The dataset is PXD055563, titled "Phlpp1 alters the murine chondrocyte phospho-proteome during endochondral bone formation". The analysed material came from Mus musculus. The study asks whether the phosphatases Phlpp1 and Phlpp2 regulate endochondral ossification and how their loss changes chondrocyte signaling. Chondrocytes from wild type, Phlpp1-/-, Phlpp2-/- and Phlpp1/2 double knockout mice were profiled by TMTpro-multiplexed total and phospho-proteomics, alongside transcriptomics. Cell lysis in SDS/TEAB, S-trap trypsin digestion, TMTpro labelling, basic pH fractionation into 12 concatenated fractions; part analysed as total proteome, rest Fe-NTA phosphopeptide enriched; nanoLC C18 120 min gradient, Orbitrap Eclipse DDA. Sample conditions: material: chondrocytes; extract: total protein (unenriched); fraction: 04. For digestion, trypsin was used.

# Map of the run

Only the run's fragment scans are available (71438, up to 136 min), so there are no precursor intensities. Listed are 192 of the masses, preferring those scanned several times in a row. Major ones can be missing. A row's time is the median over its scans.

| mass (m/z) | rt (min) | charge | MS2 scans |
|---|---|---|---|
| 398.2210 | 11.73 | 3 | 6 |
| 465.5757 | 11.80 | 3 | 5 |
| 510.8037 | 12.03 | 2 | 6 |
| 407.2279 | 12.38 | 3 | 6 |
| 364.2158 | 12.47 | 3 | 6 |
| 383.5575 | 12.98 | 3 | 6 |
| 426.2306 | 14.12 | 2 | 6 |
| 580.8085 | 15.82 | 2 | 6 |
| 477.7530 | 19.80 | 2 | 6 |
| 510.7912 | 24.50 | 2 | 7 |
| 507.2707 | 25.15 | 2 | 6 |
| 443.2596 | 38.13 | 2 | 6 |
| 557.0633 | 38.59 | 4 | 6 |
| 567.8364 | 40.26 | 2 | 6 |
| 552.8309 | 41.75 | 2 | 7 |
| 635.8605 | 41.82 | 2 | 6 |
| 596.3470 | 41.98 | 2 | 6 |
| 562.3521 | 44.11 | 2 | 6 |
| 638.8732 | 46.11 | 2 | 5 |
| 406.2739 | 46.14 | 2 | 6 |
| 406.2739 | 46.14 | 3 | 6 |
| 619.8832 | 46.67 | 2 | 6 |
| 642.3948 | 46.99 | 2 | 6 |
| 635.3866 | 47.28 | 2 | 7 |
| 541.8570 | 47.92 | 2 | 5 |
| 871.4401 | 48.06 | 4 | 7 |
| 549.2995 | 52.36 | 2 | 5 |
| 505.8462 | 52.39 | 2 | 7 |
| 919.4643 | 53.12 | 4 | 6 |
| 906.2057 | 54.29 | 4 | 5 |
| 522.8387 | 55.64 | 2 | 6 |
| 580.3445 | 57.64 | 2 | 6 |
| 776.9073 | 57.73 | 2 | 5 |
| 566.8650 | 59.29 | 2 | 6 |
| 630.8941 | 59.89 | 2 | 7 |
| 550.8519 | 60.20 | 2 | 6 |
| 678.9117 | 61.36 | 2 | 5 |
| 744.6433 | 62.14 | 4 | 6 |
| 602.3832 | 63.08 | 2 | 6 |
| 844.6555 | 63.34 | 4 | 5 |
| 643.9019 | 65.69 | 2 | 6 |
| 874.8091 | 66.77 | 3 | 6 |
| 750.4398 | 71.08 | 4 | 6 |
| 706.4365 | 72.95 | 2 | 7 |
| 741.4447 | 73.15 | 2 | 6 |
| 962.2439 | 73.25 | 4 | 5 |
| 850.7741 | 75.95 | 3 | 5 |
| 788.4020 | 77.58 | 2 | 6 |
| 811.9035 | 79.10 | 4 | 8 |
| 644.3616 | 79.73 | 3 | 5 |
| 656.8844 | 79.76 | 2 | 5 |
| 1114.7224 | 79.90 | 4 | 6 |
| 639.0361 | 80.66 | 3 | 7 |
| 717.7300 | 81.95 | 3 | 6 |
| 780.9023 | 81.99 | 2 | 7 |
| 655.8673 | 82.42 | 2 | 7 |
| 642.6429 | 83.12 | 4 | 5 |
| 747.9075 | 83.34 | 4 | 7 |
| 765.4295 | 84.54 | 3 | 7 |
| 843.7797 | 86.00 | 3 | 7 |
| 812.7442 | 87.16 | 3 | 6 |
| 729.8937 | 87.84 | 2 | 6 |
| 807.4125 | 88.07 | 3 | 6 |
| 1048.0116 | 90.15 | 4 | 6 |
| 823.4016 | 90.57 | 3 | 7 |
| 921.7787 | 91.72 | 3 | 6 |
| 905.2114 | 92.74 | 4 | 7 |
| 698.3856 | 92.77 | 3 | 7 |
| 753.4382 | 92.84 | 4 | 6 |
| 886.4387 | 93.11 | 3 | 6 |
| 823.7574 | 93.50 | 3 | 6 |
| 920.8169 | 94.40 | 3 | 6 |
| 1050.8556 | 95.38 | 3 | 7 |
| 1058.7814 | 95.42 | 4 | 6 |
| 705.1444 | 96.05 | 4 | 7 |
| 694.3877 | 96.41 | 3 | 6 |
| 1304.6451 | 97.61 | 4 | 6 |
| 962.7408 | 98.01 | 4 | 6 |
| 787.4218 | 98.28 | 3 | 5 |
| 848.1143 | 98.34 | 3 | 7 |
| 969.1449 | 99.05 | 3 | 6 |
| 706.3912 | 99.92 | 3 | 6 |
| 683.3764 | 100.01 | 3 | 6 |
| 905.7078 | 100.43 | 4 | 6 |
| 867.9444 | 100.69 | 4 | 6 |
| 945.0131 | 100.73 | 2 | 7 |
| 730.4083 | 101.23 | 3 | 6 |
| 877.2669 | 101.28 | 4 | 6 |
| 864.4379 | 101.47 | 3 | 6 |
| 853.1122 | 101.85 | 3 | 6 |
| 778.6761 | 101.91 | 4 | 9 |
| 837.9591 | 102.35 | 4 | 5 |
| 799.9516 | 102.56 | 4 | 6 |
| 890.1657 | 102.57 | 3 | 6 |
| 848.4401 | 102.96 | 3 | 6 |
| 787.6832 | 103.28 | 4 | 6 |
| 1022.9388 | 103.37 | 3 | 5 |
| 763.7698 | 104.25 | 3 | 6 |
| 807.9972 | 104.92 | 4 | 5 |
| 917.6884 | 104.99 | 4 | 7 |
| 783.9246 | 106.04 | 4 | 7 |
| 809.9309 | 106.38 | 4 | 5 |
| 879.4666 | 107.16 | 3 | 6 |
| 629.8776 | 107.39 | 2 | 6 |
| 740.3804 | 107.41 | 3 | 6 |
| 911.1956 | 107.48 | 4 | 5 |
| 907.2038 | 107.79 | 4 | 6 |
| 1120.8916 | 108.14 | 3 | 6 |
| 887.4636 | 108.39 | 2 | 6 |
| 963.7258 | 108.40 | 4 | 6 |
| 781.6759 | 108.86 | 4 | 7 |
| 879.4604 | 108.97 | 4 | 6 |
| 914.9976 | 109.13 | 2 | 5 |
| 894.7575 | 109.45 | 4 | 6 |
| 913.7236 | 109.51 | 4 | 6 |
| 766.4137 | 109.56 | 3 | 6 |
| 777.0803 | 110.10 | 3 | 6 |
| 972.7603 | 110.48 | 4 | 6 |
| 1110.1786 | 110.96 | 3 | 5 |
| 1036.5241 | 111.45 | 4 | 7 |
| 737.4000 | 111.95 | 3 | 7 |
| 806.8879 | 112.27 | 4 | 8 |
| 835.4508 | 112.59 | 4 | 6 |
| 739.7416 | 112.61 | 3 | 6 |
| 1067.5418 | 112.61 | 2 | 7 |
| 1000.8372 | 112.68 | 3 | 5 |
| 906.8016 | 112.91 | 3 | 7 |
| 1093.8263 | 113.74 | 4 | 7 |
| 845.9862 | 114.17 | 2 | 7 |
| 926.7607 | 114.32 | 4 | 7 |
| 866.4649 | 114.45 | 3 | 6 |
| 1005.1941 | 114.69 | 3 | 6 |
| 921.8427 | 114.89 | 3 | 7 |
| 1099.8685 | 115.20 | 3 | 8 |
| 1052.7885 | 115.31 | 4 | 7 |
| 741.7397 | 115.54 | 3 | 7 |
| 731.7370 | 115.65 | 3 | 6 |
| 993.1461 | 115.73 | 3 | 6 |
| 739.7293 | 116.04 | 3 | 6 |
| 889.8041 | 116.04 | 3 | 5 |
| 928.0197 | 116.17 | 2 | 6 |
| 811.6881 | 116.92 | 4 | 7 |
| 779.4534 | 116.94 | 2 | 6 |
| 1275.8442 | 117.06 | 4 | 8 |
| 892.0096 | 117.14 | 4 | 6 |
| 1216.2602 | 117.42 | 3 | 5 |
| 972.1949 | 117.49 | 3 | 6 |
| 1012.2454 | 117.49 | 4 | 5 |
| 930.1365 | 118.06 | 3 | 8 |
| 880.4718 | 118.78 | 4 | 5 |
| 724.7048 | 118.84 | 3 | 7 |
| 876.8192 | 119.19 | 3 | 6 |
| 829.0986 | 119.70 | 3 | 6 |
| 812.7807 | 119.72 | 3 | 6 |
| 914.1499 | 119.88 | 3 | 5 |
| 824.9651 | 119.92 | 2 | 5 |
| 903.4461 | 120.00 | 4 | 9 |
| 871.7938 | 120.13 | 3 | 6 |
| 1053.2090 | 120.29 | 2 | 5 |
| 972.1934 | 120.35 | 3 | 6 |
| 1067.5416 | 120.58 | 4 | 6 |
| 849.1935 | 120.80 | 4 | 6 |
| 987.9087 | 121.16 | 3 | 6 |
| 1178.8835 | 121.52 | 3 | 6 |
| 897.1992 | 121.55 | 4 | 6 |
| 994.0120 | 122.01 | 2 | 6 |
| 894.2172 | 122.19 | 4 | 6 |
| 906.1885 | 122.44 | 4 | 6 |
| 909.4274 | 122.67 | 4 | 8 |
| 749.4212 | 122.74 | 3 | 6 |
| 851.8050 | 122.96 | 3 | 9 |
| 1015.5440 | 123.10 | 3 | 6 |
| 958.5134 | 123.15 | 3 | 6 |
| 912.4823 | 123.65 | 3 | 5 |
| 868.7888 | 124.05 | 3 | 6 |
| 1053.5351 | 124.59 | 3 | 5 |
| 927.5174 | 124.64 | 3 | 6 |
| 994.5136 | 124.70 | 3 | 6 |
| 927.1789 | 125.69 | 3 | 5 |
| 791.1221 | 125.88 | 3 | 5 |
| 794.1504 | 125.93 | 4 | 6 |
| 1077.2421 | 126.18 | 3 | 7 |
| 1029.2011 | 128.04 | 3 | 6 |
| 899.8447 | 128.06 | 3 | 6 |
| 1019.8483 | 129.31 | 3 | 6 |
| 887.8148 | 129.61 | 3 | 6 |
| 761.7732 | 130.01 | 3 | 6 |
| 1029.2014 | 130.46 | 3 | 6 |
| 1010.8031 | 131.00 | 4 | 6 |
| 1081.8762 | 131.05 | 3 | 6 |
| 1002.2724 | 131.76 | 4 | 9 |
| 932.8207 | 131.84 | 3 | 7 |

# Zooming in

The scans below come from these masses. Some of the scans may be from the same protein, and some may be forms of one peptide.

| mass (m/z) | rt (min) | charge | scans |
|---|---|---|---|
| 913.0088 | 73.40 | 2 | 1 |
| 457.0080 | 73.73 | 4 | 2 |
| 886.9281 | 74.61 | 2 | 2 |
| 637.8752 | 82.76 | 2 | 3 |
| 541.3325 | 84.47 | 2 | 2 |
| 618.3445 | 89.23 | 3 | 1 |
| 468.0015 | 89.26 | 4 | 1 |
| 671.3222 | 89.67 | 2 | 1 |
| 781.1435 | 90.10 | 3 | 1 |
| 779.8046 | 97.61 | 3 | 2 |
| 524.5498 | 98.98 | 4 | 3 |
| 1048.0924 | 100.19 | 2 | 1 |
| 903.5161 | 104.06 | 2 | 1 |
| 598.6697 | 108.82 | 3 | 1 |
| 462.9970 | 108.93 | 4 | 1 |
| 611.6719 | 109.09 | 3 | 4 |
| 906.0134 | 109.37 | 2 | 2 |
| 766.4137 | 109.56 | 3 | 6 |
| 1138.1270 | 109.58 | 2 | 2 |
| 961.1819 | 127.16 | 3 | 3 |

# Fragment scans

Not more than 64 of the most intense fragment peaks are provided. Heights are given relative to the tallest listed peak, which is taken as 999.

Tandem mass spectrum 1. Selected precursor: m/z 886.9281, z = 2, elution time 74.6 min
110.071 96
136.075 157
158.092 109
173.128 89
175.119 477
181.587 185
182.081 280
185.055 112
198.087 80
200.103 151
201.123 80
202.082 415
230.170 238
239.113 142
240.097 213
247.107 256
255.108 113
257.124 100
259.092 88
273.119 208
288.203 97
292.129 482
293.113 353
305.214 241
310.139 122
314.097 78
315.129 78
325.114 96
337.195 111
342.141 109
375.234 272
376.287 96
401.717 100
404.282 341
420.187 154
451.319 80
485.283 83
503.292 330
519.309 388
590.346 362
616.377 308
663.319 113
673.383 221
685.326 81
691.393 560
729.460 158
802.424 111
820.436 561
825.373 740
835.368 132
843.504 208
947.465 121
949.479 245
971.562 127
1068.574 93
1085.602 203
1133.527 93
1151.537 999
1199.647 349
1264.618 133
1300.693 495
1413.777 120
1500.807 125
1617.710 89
Best match: (tmtpro)-VDATEESDLAQQY (0.99)
Fragment assignments:
136.075: immonium Y
182.081: y(1)
292.129: y(2)-H2O
293.113: y(2)-NH3
305.214: tag ion
310.139: y(2)
376.287: a(1)
404.282: b(1)
420.187: y(3)-H2O
519.309: b(2)
590.346: b(3)
673.383: b(4)-H2O
691.393: b(4)
802.424: b(5)-H2O
820.436: b(5)
949.479: b(6)
1133.527: b(8)-H2O
1151.537: b(8)
1264.618: b(9)

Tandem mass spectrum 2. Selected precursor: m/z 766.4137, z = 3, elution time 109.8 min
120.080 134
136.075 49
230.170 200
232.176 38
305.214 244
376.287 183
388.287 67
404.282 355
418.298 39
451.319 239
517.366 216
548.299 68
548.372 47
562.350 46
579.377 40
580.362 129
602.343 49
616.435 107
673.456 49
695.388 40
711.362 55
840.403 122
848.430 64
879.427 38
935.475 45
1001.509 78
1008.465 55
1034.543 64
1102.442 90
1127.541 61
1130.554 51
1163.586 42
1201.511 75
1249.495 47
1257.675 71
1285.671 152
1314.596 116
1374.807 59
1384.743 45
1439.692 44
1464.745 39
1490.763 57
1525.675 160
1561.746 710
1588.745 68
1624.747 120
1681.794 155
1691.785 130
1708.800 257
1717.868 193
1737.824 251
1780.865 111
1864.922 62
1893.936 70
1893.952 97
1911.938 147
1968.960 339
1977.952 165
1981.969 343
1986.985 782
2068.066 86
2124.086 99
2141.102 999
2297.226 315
Best match: (tmtpro)-VLVGANFEEVAFDEK(tmtpro), carrying a sodium ion in place of a proton (+21.982 Da) at an undetermined site (0.90)
Fragment assignments:
120.080: immonium F
305.214: tag ion
376.287: a(1)
404.282: b(1)
451.319: y(1)
517.366: b(2)
562.350: y(2)-H2O
580.362: y(2)
616.435: b(3)
673.456: b(4)
695.388: y(3)
1163.586: y(7)
1257.675: a(9)
1285.671: b(9)
1384.743: b(10)
1439.692: y(9)
1681.794: y(12)
1717.868: b(13)
1780.865: y(13)
1893.952: y(14)
2297.226: p

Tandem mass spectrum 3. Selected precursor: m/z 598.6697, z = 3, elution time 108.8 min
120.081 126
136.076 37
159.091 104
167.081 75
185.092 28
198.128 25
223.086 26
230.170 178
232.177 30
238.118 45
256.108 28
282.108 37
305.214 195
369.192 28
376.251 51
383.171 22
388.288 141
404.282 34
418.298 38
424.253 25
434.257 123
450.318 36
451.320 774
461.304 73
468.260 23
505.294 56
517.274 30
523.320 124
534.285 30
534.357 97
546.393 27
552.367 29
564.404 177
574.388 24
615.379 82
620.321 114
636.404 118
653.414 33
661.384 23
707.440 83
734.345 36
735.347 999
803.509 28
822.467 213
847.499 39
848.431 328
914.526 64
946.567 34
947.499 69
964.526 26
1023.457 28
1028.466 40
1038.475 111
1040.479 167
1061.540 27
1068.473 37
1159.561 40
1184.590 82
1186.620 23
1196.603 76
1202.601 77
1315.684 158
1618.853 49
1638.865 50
Best match: (tmtpro)-EADDIVN(-nh3)WLK(tmtpro) (0.60)
Fragment assignments:
159.091: immonium W
305.214: tag ion
383.171: int VN(-nh3)W
424.253: y(4) 2+
434.257: b(1)
451.320: y(1)
505.294: b(2)
546.393: y(2)-H2O
564.404: y(2)
620.321: b(3)
735.347: b(4)
847.499: y(4)
848.431: b(5)
946.567: y(5)
947.499: b(6)

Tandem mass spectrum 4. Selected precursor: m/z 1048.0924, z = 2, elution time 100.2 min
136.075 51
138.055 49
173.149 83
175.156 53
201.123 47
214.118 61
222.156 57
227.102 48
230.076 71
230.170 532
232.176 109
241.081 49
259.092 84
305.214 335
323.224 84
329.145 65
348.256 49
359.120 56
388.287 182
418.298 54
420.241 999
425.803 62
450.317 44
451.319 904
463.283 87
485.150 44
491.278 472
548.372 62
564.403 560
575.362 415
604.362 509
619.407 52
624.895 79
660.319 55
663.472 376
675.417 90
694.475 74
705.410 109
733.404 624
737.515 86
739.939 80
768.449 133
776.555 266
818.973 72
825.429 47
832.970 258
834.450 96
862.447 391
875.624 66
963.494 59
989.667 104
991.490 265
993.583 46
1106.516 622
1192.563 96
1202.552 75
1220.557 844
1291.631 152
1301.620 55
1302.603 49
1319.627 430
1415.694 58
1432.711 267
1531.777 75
Best match: (tmtpro)-DALEEEDNVLVLK(tmtpro) (0.99)
Fragment assignments:
214.118: int NV
230.076: int DN
241.081: int EE-H2O
259.092: int EE
305.214: tag ion
329.145: int DNV
359.120: int EDN
420.241: b(1)
451.319: y(1)
463.283: a(2)
491.278: b(2)
564.403: y(2)
604.362: b(3)
663.472: y(3)
705.410: a(4)
733.404: b(4)
776.555: y(4)
834.450: a(5)
862.447: b(5)
875.624: y(5)
963.494: a(6)
989.667: y(6)
991.490: b(6)
1106.516: b(7)
1192.563: a(8)
1202.552: b(8)-H2O
1220.557: b(8)
1291.631: a(9)
1301.620: b(9)-H2O
1302.603: b(9)-NH3
1319.627: b(9)
1415.694: b(10)-NH3
1432.711: b(10)
1531.777: b(11)

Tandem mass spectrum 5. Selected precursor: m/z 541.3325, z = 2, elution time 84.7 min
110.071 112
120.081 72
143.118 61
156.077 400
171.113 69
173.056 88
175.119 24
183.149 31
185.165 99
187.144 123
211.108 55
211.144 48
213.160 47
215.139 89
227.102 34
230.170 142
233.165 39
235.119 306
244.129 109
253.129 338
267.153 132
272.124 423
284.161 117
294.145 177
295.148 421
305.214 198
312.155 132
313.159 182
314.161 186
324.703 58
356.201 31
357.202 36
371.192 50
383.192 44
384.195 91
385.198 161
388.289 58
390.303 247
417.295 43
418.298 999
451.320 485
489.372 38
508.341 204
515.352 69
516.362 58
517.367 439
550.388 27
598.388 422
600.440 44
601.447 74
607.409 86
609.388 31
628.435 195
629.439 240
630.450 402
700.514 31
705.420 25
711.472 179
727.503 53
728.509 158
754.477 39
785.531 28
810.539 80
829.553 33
Best match: DGVVLFK(tmtpro) (0.95)
Fragment assignments:
120.081: immonium F
173.056: b(2)
244.129: a(3)
272.124: b(3)
305.214: tag ion
371.192: b(4)
451.320: y(1)
598.388: y(2)
711.472: y(3)
810.539: y(4)

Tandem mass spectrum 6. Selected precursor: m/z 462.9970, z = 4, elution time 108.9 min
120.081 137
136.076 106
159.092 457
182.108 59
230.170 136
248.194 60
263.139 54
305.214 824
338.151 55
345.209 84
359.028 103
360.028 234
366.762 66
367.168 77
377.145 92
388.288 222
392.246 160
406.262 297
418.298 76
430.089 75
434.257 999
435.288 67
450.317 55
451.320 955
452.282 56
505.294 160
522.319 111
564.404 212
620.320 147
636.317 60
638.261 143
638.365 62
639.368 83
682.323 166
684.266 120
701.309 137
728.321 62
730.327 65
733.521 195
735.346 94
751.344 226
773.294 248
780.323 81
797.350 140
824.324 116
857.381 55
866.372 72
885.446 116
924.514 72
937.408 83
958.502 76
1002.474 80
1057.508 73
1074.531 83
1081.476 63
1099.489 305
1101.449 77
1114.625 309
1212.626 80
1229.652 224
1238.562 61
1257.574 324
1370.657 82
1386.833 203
Best match: (tmtpro)-EADDIVNWLK(tmtpro) with a calcium ion in place of two protons (+37.947 Da); the site is not settled (0.90)
Fragment assignments:
159.092: immonium W
305.214: tag ion
406.262: a(1)
434.257: b(1)
451.320: y(1)
505.294: b(2)
564.404: y(2)
620.320: b(3)
773.294: b(4)
1081.476: b(7)-H2O
1099.489: b(7)
1212.626: y(7)-NH3
1229.652: y(7)

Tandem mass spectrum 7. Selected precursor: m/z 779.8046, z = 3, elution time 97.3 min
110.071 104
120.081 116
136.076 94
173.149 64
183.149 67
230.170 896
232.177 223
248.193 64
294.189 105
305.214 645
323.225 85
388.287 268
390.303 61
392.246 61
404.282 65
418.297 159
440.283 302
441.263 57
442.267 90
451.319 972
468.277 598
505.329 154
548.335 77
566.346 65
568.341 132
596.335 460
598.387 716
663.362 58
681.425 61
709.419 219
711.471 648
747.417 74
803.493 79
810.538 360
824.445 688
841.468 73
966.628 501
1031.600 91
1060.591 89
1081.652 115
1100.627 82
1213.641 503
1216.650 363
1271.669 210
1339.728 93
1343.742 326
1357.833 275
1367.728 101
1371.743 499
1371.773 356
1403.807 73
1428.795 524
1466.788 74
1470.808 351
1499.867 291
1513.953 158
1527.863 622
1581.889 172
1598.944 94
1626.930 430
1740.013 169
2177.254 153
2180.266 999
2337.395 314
Compared with scan 5, this peptide measures about 1255.74 Da heavier. Shared peaks include scan 5's y(1), y(2), y(3) and y(4). Moved by the same mass: scan 5's b(2) to 1428.795 (b(7) here), b(3) to 1527.863 (b(8) here), b(4) to 1626.930 (b(9) here).
Best match: (tmtpro)-YQLDK(tmtpro)DGVVLFK(tmtpro) (0.99)
Fragment assignments:
120.081: immonium F
136.076: immonium Y
305.214: tag ion
440.283: a(1)
451.319: y(1)
468.277: b(1)
548.335: int DK(tmtpro)
568.341: a(2)
596.335: b(2)
598.387: y(2)
663.362: int DK(tmtpro)D
681.425: a(3)
709.419: b(3)
711.471: y(3)
810.538: y(4)
824.445: b(4)
966.628: y(6)
1081.652: y(7)
1371.773: b(6)
1428.795: b(7)
1499.867: a(8)
1513.953: y(8)
1527.863: b(8)
1598.944: a(9)
1626.930: b(9)
1740.013: b(10)
2337.395: p

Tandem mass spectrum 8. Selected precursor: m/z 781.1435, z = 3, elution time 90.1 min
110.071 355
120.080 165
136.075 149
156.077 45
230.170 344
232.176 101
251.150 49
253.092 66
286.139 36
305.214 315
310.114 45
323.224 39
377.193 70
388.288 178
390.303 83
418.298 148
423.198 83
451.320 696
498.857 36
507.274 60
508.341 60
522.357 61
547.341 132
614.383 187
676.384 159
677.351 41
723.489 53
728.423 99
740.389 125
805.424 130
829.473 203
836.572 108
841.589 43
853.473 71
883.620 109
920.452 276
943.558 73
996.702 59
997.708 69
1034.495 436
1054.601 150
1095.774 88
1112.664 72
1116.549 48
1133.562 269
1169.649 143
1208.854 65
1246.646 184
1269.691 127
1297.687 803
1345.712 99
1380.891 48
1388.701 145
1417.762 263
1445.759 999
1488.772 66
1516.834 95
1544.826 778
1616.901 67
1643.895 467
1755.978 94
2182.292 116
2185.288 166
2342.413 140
Best match: (tmtpro)-LEEEDNVLVLK(tmtpro)K(tmtpro) (0.99)
Fragment assignments:
305.214: tag ion
390.303: a(1)
418.298: b(1)
451.320: y(1)
498.857: y(3) 2+
547.341: b(2)
676.384: b(3)
805.424: b(4)
883.620: y(2)
920.452: b(5)
996.702: y(3)
997.708: y(3) 13C
1034.495: b(6)
1095.774: y(4)
1133.562: b(7)
1208.854: y(5)
1246.646: b(8)
1345.712: b(9)

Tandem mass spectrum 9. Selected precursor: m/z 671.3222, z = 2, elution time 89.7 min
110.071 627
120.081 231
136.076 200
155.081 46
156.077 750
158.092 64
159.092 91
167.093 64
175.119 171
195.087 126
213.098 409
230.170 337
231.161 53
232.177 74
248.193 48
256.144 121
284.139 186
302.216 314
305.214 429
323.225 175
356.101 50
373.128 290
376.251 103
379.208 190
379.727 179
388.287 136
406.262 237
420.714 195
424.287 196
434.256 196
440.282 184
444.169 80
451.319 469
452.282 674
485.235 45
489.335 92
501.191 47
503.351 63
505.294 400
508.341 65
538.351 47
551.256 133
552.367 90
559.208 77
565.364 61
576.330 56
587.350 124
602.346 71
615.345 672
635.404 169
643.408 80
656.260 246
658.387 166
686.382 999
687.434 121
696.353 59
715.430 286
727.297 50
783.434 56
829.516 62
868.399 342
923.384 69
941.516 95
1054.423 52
Best match: (tmtpro)-FYAPWC(cam)GH (0.99)
Fragment assignments:
110.071: immonium H
120.081: immonium F
136.076: immonium Y
156.077: y(1)
159.092: immonium W
195.087: y(2)-H2O
213.098: y(2)
256.144: int PW-CO
284.139: int PW
305.214: tag ion
373.128: y(3)
424.287: a(1)
444.169: int PWC(cam)
452.282: b(1)
501.191: int PWC(cam)G
559.208: y(4)
587.350: a(2)
615.345: b(2)
656.260: y(5)
658.387: a(3)
686.382: b(3)
727.297: y(6)
783.434: b(4)

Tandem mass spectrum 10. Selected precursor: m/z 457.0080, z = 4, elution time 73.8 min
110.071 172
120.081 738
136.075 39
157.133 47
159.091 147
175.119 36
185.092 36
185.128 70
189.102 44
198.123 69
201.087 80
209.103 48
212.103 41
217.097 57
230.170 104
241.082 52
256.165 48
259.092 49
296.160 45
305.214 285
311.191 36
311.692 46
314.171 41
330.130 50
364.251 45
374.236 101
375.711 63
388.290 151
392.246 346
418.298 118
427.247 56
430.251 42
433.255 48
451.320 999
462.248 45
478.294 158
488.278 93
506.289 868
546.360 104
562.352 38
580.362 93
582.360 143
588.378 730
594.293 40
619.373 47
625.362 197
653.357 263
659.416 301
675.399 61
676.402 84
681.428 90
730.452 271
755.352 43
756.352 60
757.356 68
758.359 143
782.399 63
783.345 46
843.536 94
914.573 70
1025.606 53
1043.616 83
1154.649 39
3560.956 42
Best match: (tmtpro)-SNFEEALAAHK(tmtpro) (0.99)
Fragment assignments:
110.071: immonium H
120.081: immonium F
157.133: int AL-CO
185.128: int AL
201.087: int EA
209.103: int AH
241.082: int EE-H2O
256.165: int ALA
259.092: int EE
296.160: int EAL-H2O
305.214: tag ion
314.171: int EAL
330.130: int EEA
364.251: a(1)
392.246: b(1)
451.320: y(1)
478.294: a(2)
488.278: b(2)-H2O
506.289: b(2)
588.378: y(2)
625.362: a(3)
653.357: b(3)
659.416: y(3)
730.452: y(4)
782.399: b(4)
843.536: y(5)
914.573: y(6)
1025.606: y(7)-H2O
1043.616: y(7)
1154.649: y(8)-H2O

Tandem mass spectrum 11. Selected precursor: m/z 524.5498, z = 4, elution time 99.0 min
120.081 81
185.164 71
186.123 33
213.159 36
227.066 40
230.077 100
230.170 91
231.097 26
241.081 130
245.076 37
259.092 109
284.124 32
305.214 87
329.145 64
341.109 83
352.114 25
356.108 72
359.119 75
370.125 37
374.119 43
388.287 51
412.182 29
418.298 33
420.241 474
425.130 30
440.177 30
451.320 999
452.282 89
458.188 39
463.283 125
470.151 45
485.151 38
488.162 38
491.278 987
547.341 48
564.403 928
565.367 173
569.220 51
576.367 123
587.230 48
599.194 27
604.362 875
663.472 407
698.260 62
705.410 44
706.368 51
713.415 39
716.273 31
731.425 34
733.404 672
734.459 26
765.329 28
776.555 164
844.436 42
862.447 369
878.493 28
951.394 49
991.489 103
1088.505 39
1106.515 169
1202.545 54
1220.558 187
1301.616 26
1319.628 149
The same neutral mass as scan 4, in a different charge state. Recurring here: scan 4's b(6), b(7), b(8), b(9), y(1), y(2), y(3) and y(4).
Best match: (tmtpro)-DALEEEDNVLVLK(tmtpro) (0.99)
Fragment assignments:
185.164: int VL-CO
213.159: int VL
227.066: int ED-H2O
230.077: int DN
231.097: int EE-CO
241.081: int EE-H2O
245.076: int ED
259.092: int EE
305.214: tag ion
329.145: int DNV
341.109: int EDN-H2O
356.108: int EED-H2O
359.119: int EDN
374.119: int EED
420.241: b(1)
451.320: y(1)
458.188: int EDNV
463.283: a(2)
488.162: int EEDN
491.278: b(2)
564.403: y(2)
576.367: a(3)
604.362: b(3)
663.472: y(3)
705.410: a(4)
733.404: b(4)
776.555: y(4)
844.436: b(5)-H2O
862.447: b(5)
991.489: b(6)
1088.505: b(7)-H2O
1106.515: b(7)
1202.545: b(8)-H2O
1220.558: b(8)
1301.616: b(9)-H2O
1319.628: b(9)

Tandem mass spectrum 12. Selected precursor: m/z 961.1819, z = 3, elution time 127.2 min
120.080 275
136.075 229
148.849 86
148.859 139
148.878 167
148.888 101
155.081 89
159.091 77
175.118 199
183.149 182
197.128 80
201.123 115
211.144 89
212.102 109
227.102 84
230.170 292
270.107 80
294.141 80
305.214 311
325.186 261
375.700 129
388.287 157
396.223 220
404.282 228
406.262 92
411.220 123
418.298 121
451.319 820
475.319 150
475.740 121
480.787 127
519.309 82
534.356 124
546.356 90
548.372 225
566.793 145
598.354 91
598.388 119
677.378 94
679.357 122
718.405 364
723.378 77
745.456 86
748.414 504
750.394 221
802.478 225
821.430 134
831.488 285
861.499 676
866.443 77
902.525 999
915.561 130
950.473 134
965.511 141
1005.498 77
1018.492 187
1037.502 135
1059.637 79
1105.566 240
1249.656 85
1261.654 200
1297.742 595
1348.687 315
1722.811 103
Best match: (tmtpro)-SDTAAAESLVDSSEVTVIGFFK(tmtpro) (0.99)
Fragment assignments:
120.080: immonium F
305.214: tag ion
451.319: y(1)
598.388: y(2)
679.357: b(4)
745.456: y(3)
750.394: b(5)
802.478: y(4)
821.430: b(6)
915.561: y(5)
950.473: b(7)
1037.502: b(8)
1249.656: b(10)

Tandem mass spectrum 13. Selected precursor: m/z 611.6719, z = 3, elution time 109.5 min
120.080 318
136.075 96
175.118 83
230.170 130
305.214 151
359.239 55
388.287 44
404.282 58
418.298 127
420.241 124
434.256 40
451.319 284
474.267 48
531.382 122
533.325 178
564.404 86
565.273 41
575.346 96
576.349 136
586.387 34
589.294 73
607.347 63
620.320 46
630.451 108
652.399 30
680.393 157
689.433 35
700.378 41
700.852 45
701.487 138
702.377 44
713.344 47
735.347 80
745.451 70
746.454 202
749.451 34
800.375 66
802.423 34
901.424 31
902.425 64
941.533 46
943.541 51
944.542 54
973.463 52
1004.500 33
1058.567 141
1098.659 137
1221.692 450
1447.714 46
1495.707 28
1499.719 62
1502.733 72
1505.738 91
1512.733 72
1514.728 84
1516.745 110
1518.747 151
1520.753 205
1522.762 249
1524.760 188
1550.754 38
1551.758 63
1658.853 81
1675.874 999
Best match: no reliable match

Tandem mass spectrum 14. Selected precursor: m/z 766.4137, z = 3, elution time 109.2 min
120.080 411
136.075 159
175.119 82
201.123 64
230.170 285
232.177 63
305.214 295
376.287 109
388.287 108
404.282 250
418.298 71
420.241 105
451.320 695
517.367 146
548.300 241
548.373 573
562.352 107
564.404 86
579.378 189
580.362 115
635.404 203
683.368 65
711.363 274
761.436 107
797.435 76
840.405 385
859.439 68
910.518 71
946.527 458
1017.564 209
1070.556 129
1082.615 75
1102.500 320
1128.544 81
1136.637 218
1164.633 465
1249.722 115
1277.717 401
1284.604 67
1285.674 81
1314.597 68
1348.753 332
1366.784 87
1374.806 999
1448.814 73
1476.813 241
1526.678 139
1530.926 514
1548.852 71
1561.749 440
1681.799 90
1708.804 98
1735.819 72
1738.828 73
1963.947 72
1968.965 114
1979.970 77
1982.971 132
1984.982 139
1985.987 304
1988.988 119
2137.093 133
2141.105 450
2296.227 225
Best match: (tmtpro)-VLVGANFEEVAFDEK(tmtpro) + a sodium ion in place of a proton (+21.982 Da) (site open) (0.40)
Fragment assignments:
120.080: immonium F
305.214: tag ion
376.287: a(1)
404.282: b(1)
451.320: y(1)
517.367: b(2)
562.352: y(2)-H2O
580.362: y(2)
1681.799: y(12)

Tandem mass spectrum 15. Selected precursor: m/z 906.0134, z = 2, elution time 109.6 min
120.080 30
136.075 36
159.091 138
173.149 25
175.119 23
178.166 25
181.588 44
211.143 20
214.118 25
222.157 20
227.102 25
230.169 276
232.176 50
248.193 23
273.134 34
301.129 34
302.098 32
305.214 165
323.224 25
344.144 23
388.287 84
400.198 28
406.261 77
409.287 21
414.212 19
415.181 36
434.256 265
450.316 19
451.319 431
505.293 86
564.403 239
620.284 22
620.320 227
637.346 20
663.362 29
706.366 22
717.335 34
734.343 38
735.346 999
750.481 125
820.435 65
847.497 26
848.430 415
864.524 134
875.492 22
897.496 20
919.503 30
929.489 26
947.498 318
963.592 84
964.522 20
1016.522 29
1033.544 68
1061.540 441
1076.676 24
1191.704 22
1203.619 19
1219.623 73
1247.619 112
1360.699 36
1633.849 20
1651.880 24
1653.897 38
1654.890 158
Compared with scan 6, the neutral mass is about 37.95 Da lighter. Recurring here: that scan's b(1), b(2), b(3), y(1) and y(2). Moved by the same mass: that scan's b(4) to 735.346, b(7) to 1061.540, y(7) to 1191.704.
Best match: (tmtpro)-EADDIVNWLK(tmtpro) (0.99)
Fragment assignments:
159.091: immonium W
214.118: int VN
273.134: int NW-CO
301.129: int NW
302.098: int ADD
305.214: tag ion
344.144: int DDI
400.198: int VNW
406.261: a(1)
414.212: int NWL
415.181: int ADDI
434.256: b(1)
451.319: y(1)
505.293: b(2)
564.403: y(2)
620.320: b(3)
717.335: b(4)-H2O
735.346: b(4)
750.481: y(3)
820.435: a(5)
847.497: y(4)-NH3
848.430: b(5)
864.524: y(4)
897.496: p-NH3 2+
919.503: a(6)
929.489: b(6)-H2O
947.498: b(6)
963.592: y(5)
1033.544: a(7)
1061.540: b(7)
1076.676: y(6)
1191.704: y(7)
1219.623: a(8)
1247.619: b(8)
1360.699: b(9)

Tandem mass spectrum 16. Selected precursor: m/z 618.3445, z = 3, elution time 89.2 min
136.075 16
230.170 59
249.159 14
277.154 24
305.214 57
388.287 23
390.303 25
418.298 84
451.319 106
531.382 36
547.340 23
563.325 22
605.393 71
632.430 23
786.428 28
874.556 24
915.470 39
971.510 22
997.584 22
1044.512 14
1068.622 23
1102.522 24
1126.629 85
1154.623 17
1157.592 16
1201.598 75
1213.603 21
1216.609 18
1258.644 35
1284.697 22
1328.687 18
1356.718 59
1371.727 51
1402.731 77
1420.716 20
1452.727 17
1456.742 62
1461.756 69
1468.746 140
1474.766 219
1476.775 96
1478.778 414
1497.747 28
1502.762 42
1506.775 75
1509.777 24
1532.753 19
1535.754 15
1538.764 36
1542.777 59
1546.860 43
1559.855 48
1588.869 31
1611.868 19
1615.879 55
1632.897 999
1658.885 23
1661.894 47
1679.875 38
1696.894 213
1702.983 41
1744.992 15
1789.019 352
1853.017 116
Best match: (tmtpro)-LITLEEEM(ox)TK(tmtpro) plus a sodium ion in place of a proton (+21.982 Da), site not determined (0.40)
Fragment assignments:
305.214: tag ion
390.303: a(1)
418.298: b(1)
451.319: y(1)
531.382: b(2)
632.430: b(3)
786.428: y(4)-CH4SO
874.556: b(5)
915.470: y(5)-CH4SO
1044.512: y(6)-CH4SO
1126.629: a(7)
1154.623: b(7)
1157.592: y(7)-CH4SO
1258.644: y(8)-CH4SO
1371.727: y(9)-CH4SO
1853.017: p

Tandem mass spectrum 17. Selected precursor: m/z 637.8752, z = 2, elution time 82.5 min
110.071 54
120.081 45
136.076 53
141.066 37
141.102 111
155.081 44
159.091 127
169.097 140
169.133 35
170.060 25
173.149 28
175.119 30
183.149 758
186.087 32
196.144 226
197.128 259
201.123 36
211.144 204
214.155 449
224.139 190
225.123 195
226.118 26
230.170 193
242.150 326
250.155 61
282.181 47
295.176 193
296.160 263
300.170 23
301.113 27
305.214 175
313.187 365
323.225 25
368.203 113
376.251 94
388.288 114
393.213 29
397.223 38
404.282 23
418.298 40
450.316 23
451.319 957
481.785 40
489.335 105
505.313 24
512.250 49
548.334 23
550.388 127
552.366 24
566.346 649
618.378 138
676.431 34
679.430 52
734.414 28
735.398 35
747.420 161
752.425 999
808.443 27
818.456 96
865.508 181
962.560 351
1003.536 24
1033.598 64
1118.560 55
Best match: QLAPIWDK(tmtpro) (0.99)
Fragment assignments:
141.102: int AP-CO
159.091: immonium W
169.097: int AP
183.149: int PI-CO
211.144: int PI
214.155: a(2)
224.139: b(2)-H2O
225.123: b(2)-NH3
242.150: b(2)
282.181: int LAP
295.176: b(3)-H2O
296.160: b(3)-NH3
300.170: int IW
305.214: tag ion
313.187: b(3)
393.213: b(4)-NH3
397.223: int PIW
451.319: y(1)
481.785: y(5) 2+
505.313: b(5)-H2O
512.250: int PIWD
548.334: y(2)-H2O
566.346: y(2)
734.414: y(3)-H2O
735.398: y(3)-NH3
752.425: y(3)
865.508: y(4)
962.560: y(5)
1033.598: y(6)

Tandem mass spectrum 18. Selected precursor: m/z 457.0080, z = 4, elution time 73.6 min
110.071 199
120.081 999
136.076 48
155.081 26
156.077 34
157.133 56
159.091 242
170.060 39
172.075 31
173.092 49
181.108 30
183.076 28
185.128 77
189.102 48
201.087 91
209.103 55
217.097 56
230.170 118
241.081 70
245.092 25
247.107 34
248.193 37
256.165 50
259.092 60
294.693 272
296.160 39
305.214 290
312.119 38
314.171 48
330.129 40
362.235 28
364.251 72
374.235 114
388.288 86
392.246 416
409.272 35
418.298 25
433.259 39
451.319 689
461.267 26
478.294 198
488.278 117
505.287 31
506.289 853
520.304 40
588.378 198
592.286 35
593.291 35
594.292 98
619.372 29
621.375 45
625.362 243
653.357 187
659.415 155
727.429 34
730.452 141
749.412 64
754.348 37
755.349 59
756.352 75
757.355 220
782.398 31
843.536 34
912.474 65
The same precursor as scan 10 and at about the same time. Recurring here: that scan's b(2), b(3), b(4), y(1), y(2), y(3), y(4) and y(5).
Best match: (tmtpro)-SNFEEALAAHK(tmtpro) (0.99)
Fragment assignments:
110.071: immonium H
120.081: immonium F
157.133: int AL-CO
173.092: int EA-CO
181.108: int AH-CO
183.076: int EA-H2O
185.128: int AL
201.087: int EA
209.103: int AH
241.081: int EE-H2O
256.165: int ALA
259.092: int EE
294.693: y(2) 2+
296.160: int EAL-H2O
305.214: tag ion
312.119: int EEA-H2O
314.171: int EAL
330.129: int EEA
364.251: a(1)
392.246: b(1)
451.319: y(1)
478.294: a(2)
488.278: b(2)-H2O
506.289: b(2)
588.378: y(2)
625.362: a(3)
653.357: b(3)
659.415: y(3)
730.452: y(4)
782.398: b(4)
843.536: y(5)

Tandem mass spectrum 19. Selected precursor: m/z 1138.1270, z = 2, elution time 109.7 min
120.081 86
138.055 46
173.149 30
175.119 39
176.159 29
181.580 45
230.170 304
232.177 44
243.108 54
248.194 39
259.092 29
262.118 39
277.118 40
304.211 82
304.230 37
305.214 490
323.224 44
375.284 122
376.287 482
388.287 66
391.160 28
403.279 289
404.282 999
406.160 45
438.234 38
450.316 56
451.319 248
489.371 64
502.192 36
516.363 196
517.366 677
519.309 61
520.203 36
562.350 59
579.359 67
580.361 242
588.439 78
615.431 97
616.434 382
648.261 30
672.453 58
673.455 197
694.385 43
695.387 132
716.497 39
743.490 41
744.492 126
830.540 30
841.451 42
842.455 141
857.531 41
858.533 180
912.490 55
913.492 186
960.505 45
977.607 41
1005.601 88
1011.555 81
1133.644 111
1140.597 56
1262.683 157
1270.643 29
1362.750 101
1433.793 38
Relative to scan 2, the neutral mass is about 21.98 Da lighter. The peaks in common include that scan's b(1), b(2), b(3), b(4), y(1), y(2) and y(3). Moved by the same mass: that scan's b(10) to 1362.750.
Best match: (tmtpro)-VLVGANFEEVAFDEK(tmtpro) (0.99)
Fragment assignments:
120.081: immonium F
243.108: int GAN
259.092: int EE
262.118: int NF
277.118: int FE
305.214: tag ion
376.287: a(1)
391.160: int NFE
404.282: b(1)
406.160: int FEE
451.319: y(1)
489.371: a(2)
517.366: b(2)
520.203: int NFEE
562.350: y(2)-H2O
580.361: y(2)
588.439: a(3)
616.434: b(3)
673.455: b(4)
695.387: y(3)
716.497: a(5)
744.492: b(5)
830.540: a(6)
842.455: y(4)
858.533: b(6)
913.492: y(5)
977.607: a(7)
1005.601: b(7)
1270.643: y(8)
1362.750: b(10)
1433.793: b(11)

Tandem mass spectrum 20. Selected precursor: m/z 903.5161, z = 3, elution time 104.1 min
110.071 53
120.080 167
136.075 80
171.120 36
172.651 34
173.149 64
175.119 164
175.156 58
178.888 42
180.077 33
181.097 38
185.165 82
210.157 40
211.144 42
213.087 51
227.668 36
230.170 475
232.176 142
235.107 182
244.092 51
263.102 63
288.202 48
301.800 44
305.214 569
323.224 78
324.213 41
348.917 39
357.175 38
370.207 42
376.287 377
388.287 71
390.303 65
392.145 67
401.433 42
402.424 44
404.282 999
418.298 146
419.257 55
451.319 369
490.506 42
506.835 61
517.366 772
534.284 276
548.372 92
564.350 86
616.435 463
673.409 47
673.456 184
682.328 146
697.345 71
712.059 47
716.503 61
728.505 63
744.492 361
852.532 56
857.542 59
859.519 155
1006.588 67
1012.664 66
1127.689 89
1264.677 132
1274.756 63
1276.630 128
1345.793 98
Relative to scan 19, this peptide measures about 433.29 Da heavier. Shared peaks include scan 19's b(1), b(2), b(3), b(4), b(5) and y(1).
Best match: (tmtpro)-VLVGAN(deam)FEEVAFDEK(tmtpro)K(tmtpro) (0.99)
Fragment assignments:
120.080: immonium F
235.107: int N(deam)F-CO
244.092: int GAN(deam)
263.102: int N(deam)F
305.214: tag ion
376.287: a(1)
392.145: int N(deam)FE
404.282: b(1)
451.319: y(1)
506.835: y(3) 2+
517.366: b(2)
564.350: y(4) 2+
616.435: b(3)
673.456: b(4)
716.503: a(5)
744.492: b(5)
859.519: b(6)
1006.588: b(7)
1012.664: y(3)
1127.689: y(4)
1264.677: b(9)
1274.756: y(5)
1345.793: y(6)

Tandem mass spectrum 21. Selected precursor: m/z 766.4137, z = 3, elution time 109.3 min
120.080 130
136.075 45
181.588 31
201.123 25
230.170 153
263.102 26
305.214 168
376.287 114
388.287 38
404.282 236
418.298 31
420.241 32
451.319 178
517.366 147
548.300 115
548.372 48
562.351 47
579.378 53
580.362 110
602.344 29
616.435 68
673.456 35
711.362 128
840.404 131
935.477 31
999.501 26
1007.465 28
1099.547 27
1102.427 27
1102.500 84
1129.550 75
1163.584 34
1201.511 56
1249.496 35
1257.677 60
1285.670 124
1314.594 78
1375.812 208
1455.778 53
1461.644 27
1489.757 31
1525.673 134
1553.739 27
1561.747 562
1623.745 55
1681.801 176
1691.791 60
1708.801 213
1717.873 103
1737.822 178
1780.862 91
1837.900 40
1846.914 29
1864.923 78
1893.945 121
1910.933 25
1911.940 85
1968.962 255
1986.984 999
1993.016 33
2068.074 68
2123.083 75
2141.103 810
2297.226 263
Same precursor as scan 2 and at about the same time. A modification may sit on another residue here, which would move the fragments between the two sites. Recurring here: scan 2's b(4), b(9), b(13), y(1), y(2), y(12), y(13) and y(14).
Best match: (tmtpro)-VLVGANFEEVAFDEK(tmtpro) with a sodium ion in place of a proton (+21.982 Da) (unlocalised) (0.90)
Fragment assignments:
120.080: immonium F
305.214: tag ion
376.287: a(1)
404.282: b(1)
451.319: y(1)
517.366: b(2)
562.351: y(2)-H2O
580.362: y(2)
616.435: b(3)
673.456: b(4)
1257.677: a(9)
1285.670: b(9)
1455.778: b(11)
1553.739: y(10)
1681.801: y(12)
1717.873: b(13)
1780.862: y(13)
1846.914: b(14)
1893.945: y(14)
2297.226: p

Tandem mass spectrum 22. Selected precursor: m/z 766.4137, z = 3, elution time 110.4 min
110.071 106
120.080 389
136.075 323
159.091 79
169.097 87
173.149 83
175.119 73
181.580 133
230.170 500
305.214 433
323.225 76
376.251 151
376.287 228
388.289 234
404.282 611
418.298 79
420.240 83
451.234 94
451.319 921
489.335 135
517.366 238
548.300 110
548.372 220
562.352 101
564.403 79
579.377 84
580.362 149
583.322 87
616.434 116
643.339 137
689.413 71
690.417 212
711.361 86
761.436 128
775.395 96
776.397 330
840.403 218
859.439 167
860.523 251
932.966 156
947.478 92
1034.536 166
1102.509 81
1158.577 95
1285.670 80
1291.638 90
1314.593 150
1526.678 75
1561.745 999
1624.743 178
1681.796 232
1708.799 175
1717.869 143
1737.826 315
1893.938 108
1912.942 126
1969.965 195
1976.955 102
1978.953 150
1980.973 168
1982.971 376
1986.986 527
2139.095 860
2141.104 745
Best match: (tmtpro)-VLVGANFEEVAFDEK(tmtpro) with a sodium ion in place of a proton (+21.982 Da) (unlocalised) (0.40)
Fragment assignments:
120.080: immonium F
305.214: tag ion
376.287: a(1)
404.282: b(1)
451.319: y(1)
517.366: b(2)
562.352: y(2)-H2O
580.362: y(2)
616.434: b(3)
947.478: y(14) 2+
1285.670: b(9)
1681.796: y(12)
1717.869: b(13)
1893.938: y(14)

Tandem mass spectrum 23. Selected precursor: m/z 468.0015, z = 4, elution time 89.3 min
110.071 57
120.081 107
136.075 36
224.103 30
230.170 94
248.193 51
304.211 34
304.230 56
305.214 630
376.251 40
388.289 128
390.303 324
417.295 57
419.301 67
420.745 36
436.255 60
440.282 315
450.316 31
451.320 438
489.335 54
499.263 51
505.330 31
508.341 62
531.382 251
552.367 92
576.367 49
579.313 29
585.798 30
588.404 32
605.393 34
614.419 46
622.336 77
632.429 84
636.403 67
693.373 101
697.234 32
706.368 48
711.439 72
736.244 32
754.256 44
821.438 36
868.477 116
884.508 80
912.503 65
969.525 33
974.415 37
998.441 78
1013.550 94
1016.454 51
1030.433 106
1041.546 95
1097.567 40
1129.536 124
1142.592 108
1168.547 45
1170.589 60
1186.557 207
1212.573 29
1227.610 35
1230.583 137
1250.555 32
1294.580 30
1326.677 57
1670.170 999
Best match: (tmtpro)-LITLEEEM(ox)TK(tmtpro) plus a calcium ion in place of two protons (+37.947 Da), site not determined (0.90)
Fragment assignments:
305.214: tag ion
390.303: a(1)
451.320: y(1)
531.382: b(2)
552.367: y(2)
614.419: b(3)-H2O
632.429: b(3)
884.508: a(5)
912.503: b(5)
1013.550: a(6)
1041.546: b(6)
1142.592: a(7)
1170.589: b(7)

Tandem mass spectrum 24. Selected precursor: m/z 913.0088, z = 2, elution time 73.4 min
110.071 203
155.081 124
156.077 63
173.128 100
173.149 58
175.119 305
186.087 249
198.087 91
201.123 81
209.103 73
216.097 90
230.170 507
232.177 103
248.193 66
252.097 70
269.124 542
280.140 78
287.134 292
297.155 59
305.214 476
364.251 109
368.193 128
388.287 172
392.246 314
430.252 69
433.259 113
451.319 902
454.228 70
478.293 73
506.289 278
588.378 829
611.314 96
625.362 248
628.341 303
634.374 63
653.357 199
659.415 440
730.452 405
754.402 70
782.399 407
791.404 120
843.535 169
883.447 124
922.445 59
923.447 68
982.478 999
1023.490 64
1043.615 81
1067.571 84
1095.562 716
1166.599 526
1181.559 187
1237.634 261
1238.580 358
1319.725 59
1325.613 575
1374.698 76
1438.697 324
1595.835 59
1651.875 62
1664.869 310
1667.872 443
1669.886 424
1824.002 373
Same neutral mass as scan 10, at another charge and at about the same time. Recurring here: scan 10's b(3), b(4), y(1), y(2), y(3), y(4), y(5) and y(7).
Best match: (tmtpro)-SNFEEALAAHK(tmtpro) (0.99)
Fragment assignments:
110.071: immonium H
209.103: int AH
280.140: int AAH
305.214: tag ion
364.251: a(1)
392.246: b(1)
451.319: y(1)
478.293: a(2)
506.289: b(2)
588.378: y(2)
625.362: a(3)
653.357: b(3)
659.415: y(3)
730.452: y(4)
754.402: a(4)
782.399: b(4)
843.535: y(5)
982.478: b(6)
1043.615: y(7)
1067.571: a(7)
1095.562: b(7)
1166.599: b(8)
1237.634: b(9)
1319.725: y(9)
1374.698: b(10)

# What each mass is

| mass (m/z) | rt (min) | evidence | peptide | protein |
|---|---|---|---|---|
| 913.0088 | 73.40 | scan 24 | (tmtpro)-SNFEEALAAHK(tmtpro) | P4hb |
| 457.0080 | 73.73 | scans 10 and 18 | (tmtpro)-SNFEEALAAHK(tmtpro) | P4hb |
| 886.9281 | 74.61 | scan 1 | (tmtpro)-VDATEESDLAQQY | P4hb |
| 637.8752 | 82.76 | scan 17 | QLAPIWDK(tmtpro) | P4hb |
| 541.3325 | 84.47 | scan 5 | DGVVLFK(tmtpro) | P4hb |
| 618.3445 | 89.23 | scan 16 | (tmtpro)-LITLEEEM(ox)TK(tmtpro) with a sodium ion in place of a proton (+21.982 Da); the site is not settled (only a guess) | P4hb, if the peptide is right |
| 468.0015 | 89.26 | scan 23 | (tmtpro)-LITLEEEM(ox)TK(tmtpro) with a calcium ion in place of two protons (+37.947 Da); the site is not settled | P4hb |
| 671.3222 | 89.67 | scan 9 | (tmtpro)-FYAPWC(cam)GH | P4hb (or a close relative) |
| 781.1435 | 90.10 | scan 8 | (tmtpro)-LEEEDNVLVLK(tmtpro)K(tmtpro) | P4hb |
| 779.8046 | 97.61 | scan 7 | (tmtpro)-YQLDK(tmtpro)DGVVLFK(tmtpro) | P4hb |
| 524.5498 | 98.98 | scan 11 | (tmtpro)-DALEEEDNVLVLK(tmtpro) | P4hb |
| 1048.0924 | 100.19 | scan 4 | (tmtpro)-DALEEEDNVLVLK(tmtpro) | P4hb |
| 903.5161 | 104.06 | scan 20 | (tmtpro)-VLVGAN(deam)FEEVAFDEK(tmtpro)K(tmtpro) | P4hb |
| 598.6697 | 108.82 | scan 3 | (tmtpro)-EADDIVN(-nh3)WLK(tmtpro) (uncertain) | P4hb, if the peptide is right |
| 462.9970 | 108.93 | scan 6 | (tmtpro)-EADDIVNWLK(tmtpro) with a calcium ion in place of two protons (+37.947 Da); the site is not settled | P4hb |
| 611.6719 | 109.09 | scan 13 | unlabelled | - |
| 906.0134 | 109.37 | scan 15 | (tmtpro)-EADDIVNWLK(tmtpro) | P4hb |
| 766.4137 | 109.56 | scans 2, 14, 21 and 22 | (tmtpro)-VLVGANFEEVAFDEK(tmtpro), carrying a sodium ion in place of a proton (+21.982 Da) at an undetermined site | P4hb |
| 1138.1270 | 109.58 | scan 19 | (tmtpro)-VLVGANFEEVAFDEK(tmtpro) | P4hb |
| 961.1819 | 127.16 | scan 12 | (tmtpro)-SDTAAAESLVDSSEVTVIGFFK(tmtpro) | P4hb |

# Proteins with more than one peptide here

- Scans 1, 2, 4, 5, 6, 7, 8, 9, 10, 11, 12, 15, 17, 18, 19, 20, 21, 23 and 24: 13 peptides of Protein disulfide-isomerase (P4hb, P09103). These scans cover residues 20-44, 50-57, 84-96, 123-132, 143-164, 198-209, 319-328, 373-388 and 404-411 of its 509 residues. 1 of the peptides could also come from a close relative. Scans 3, 14, 16 and 22 may belong here too.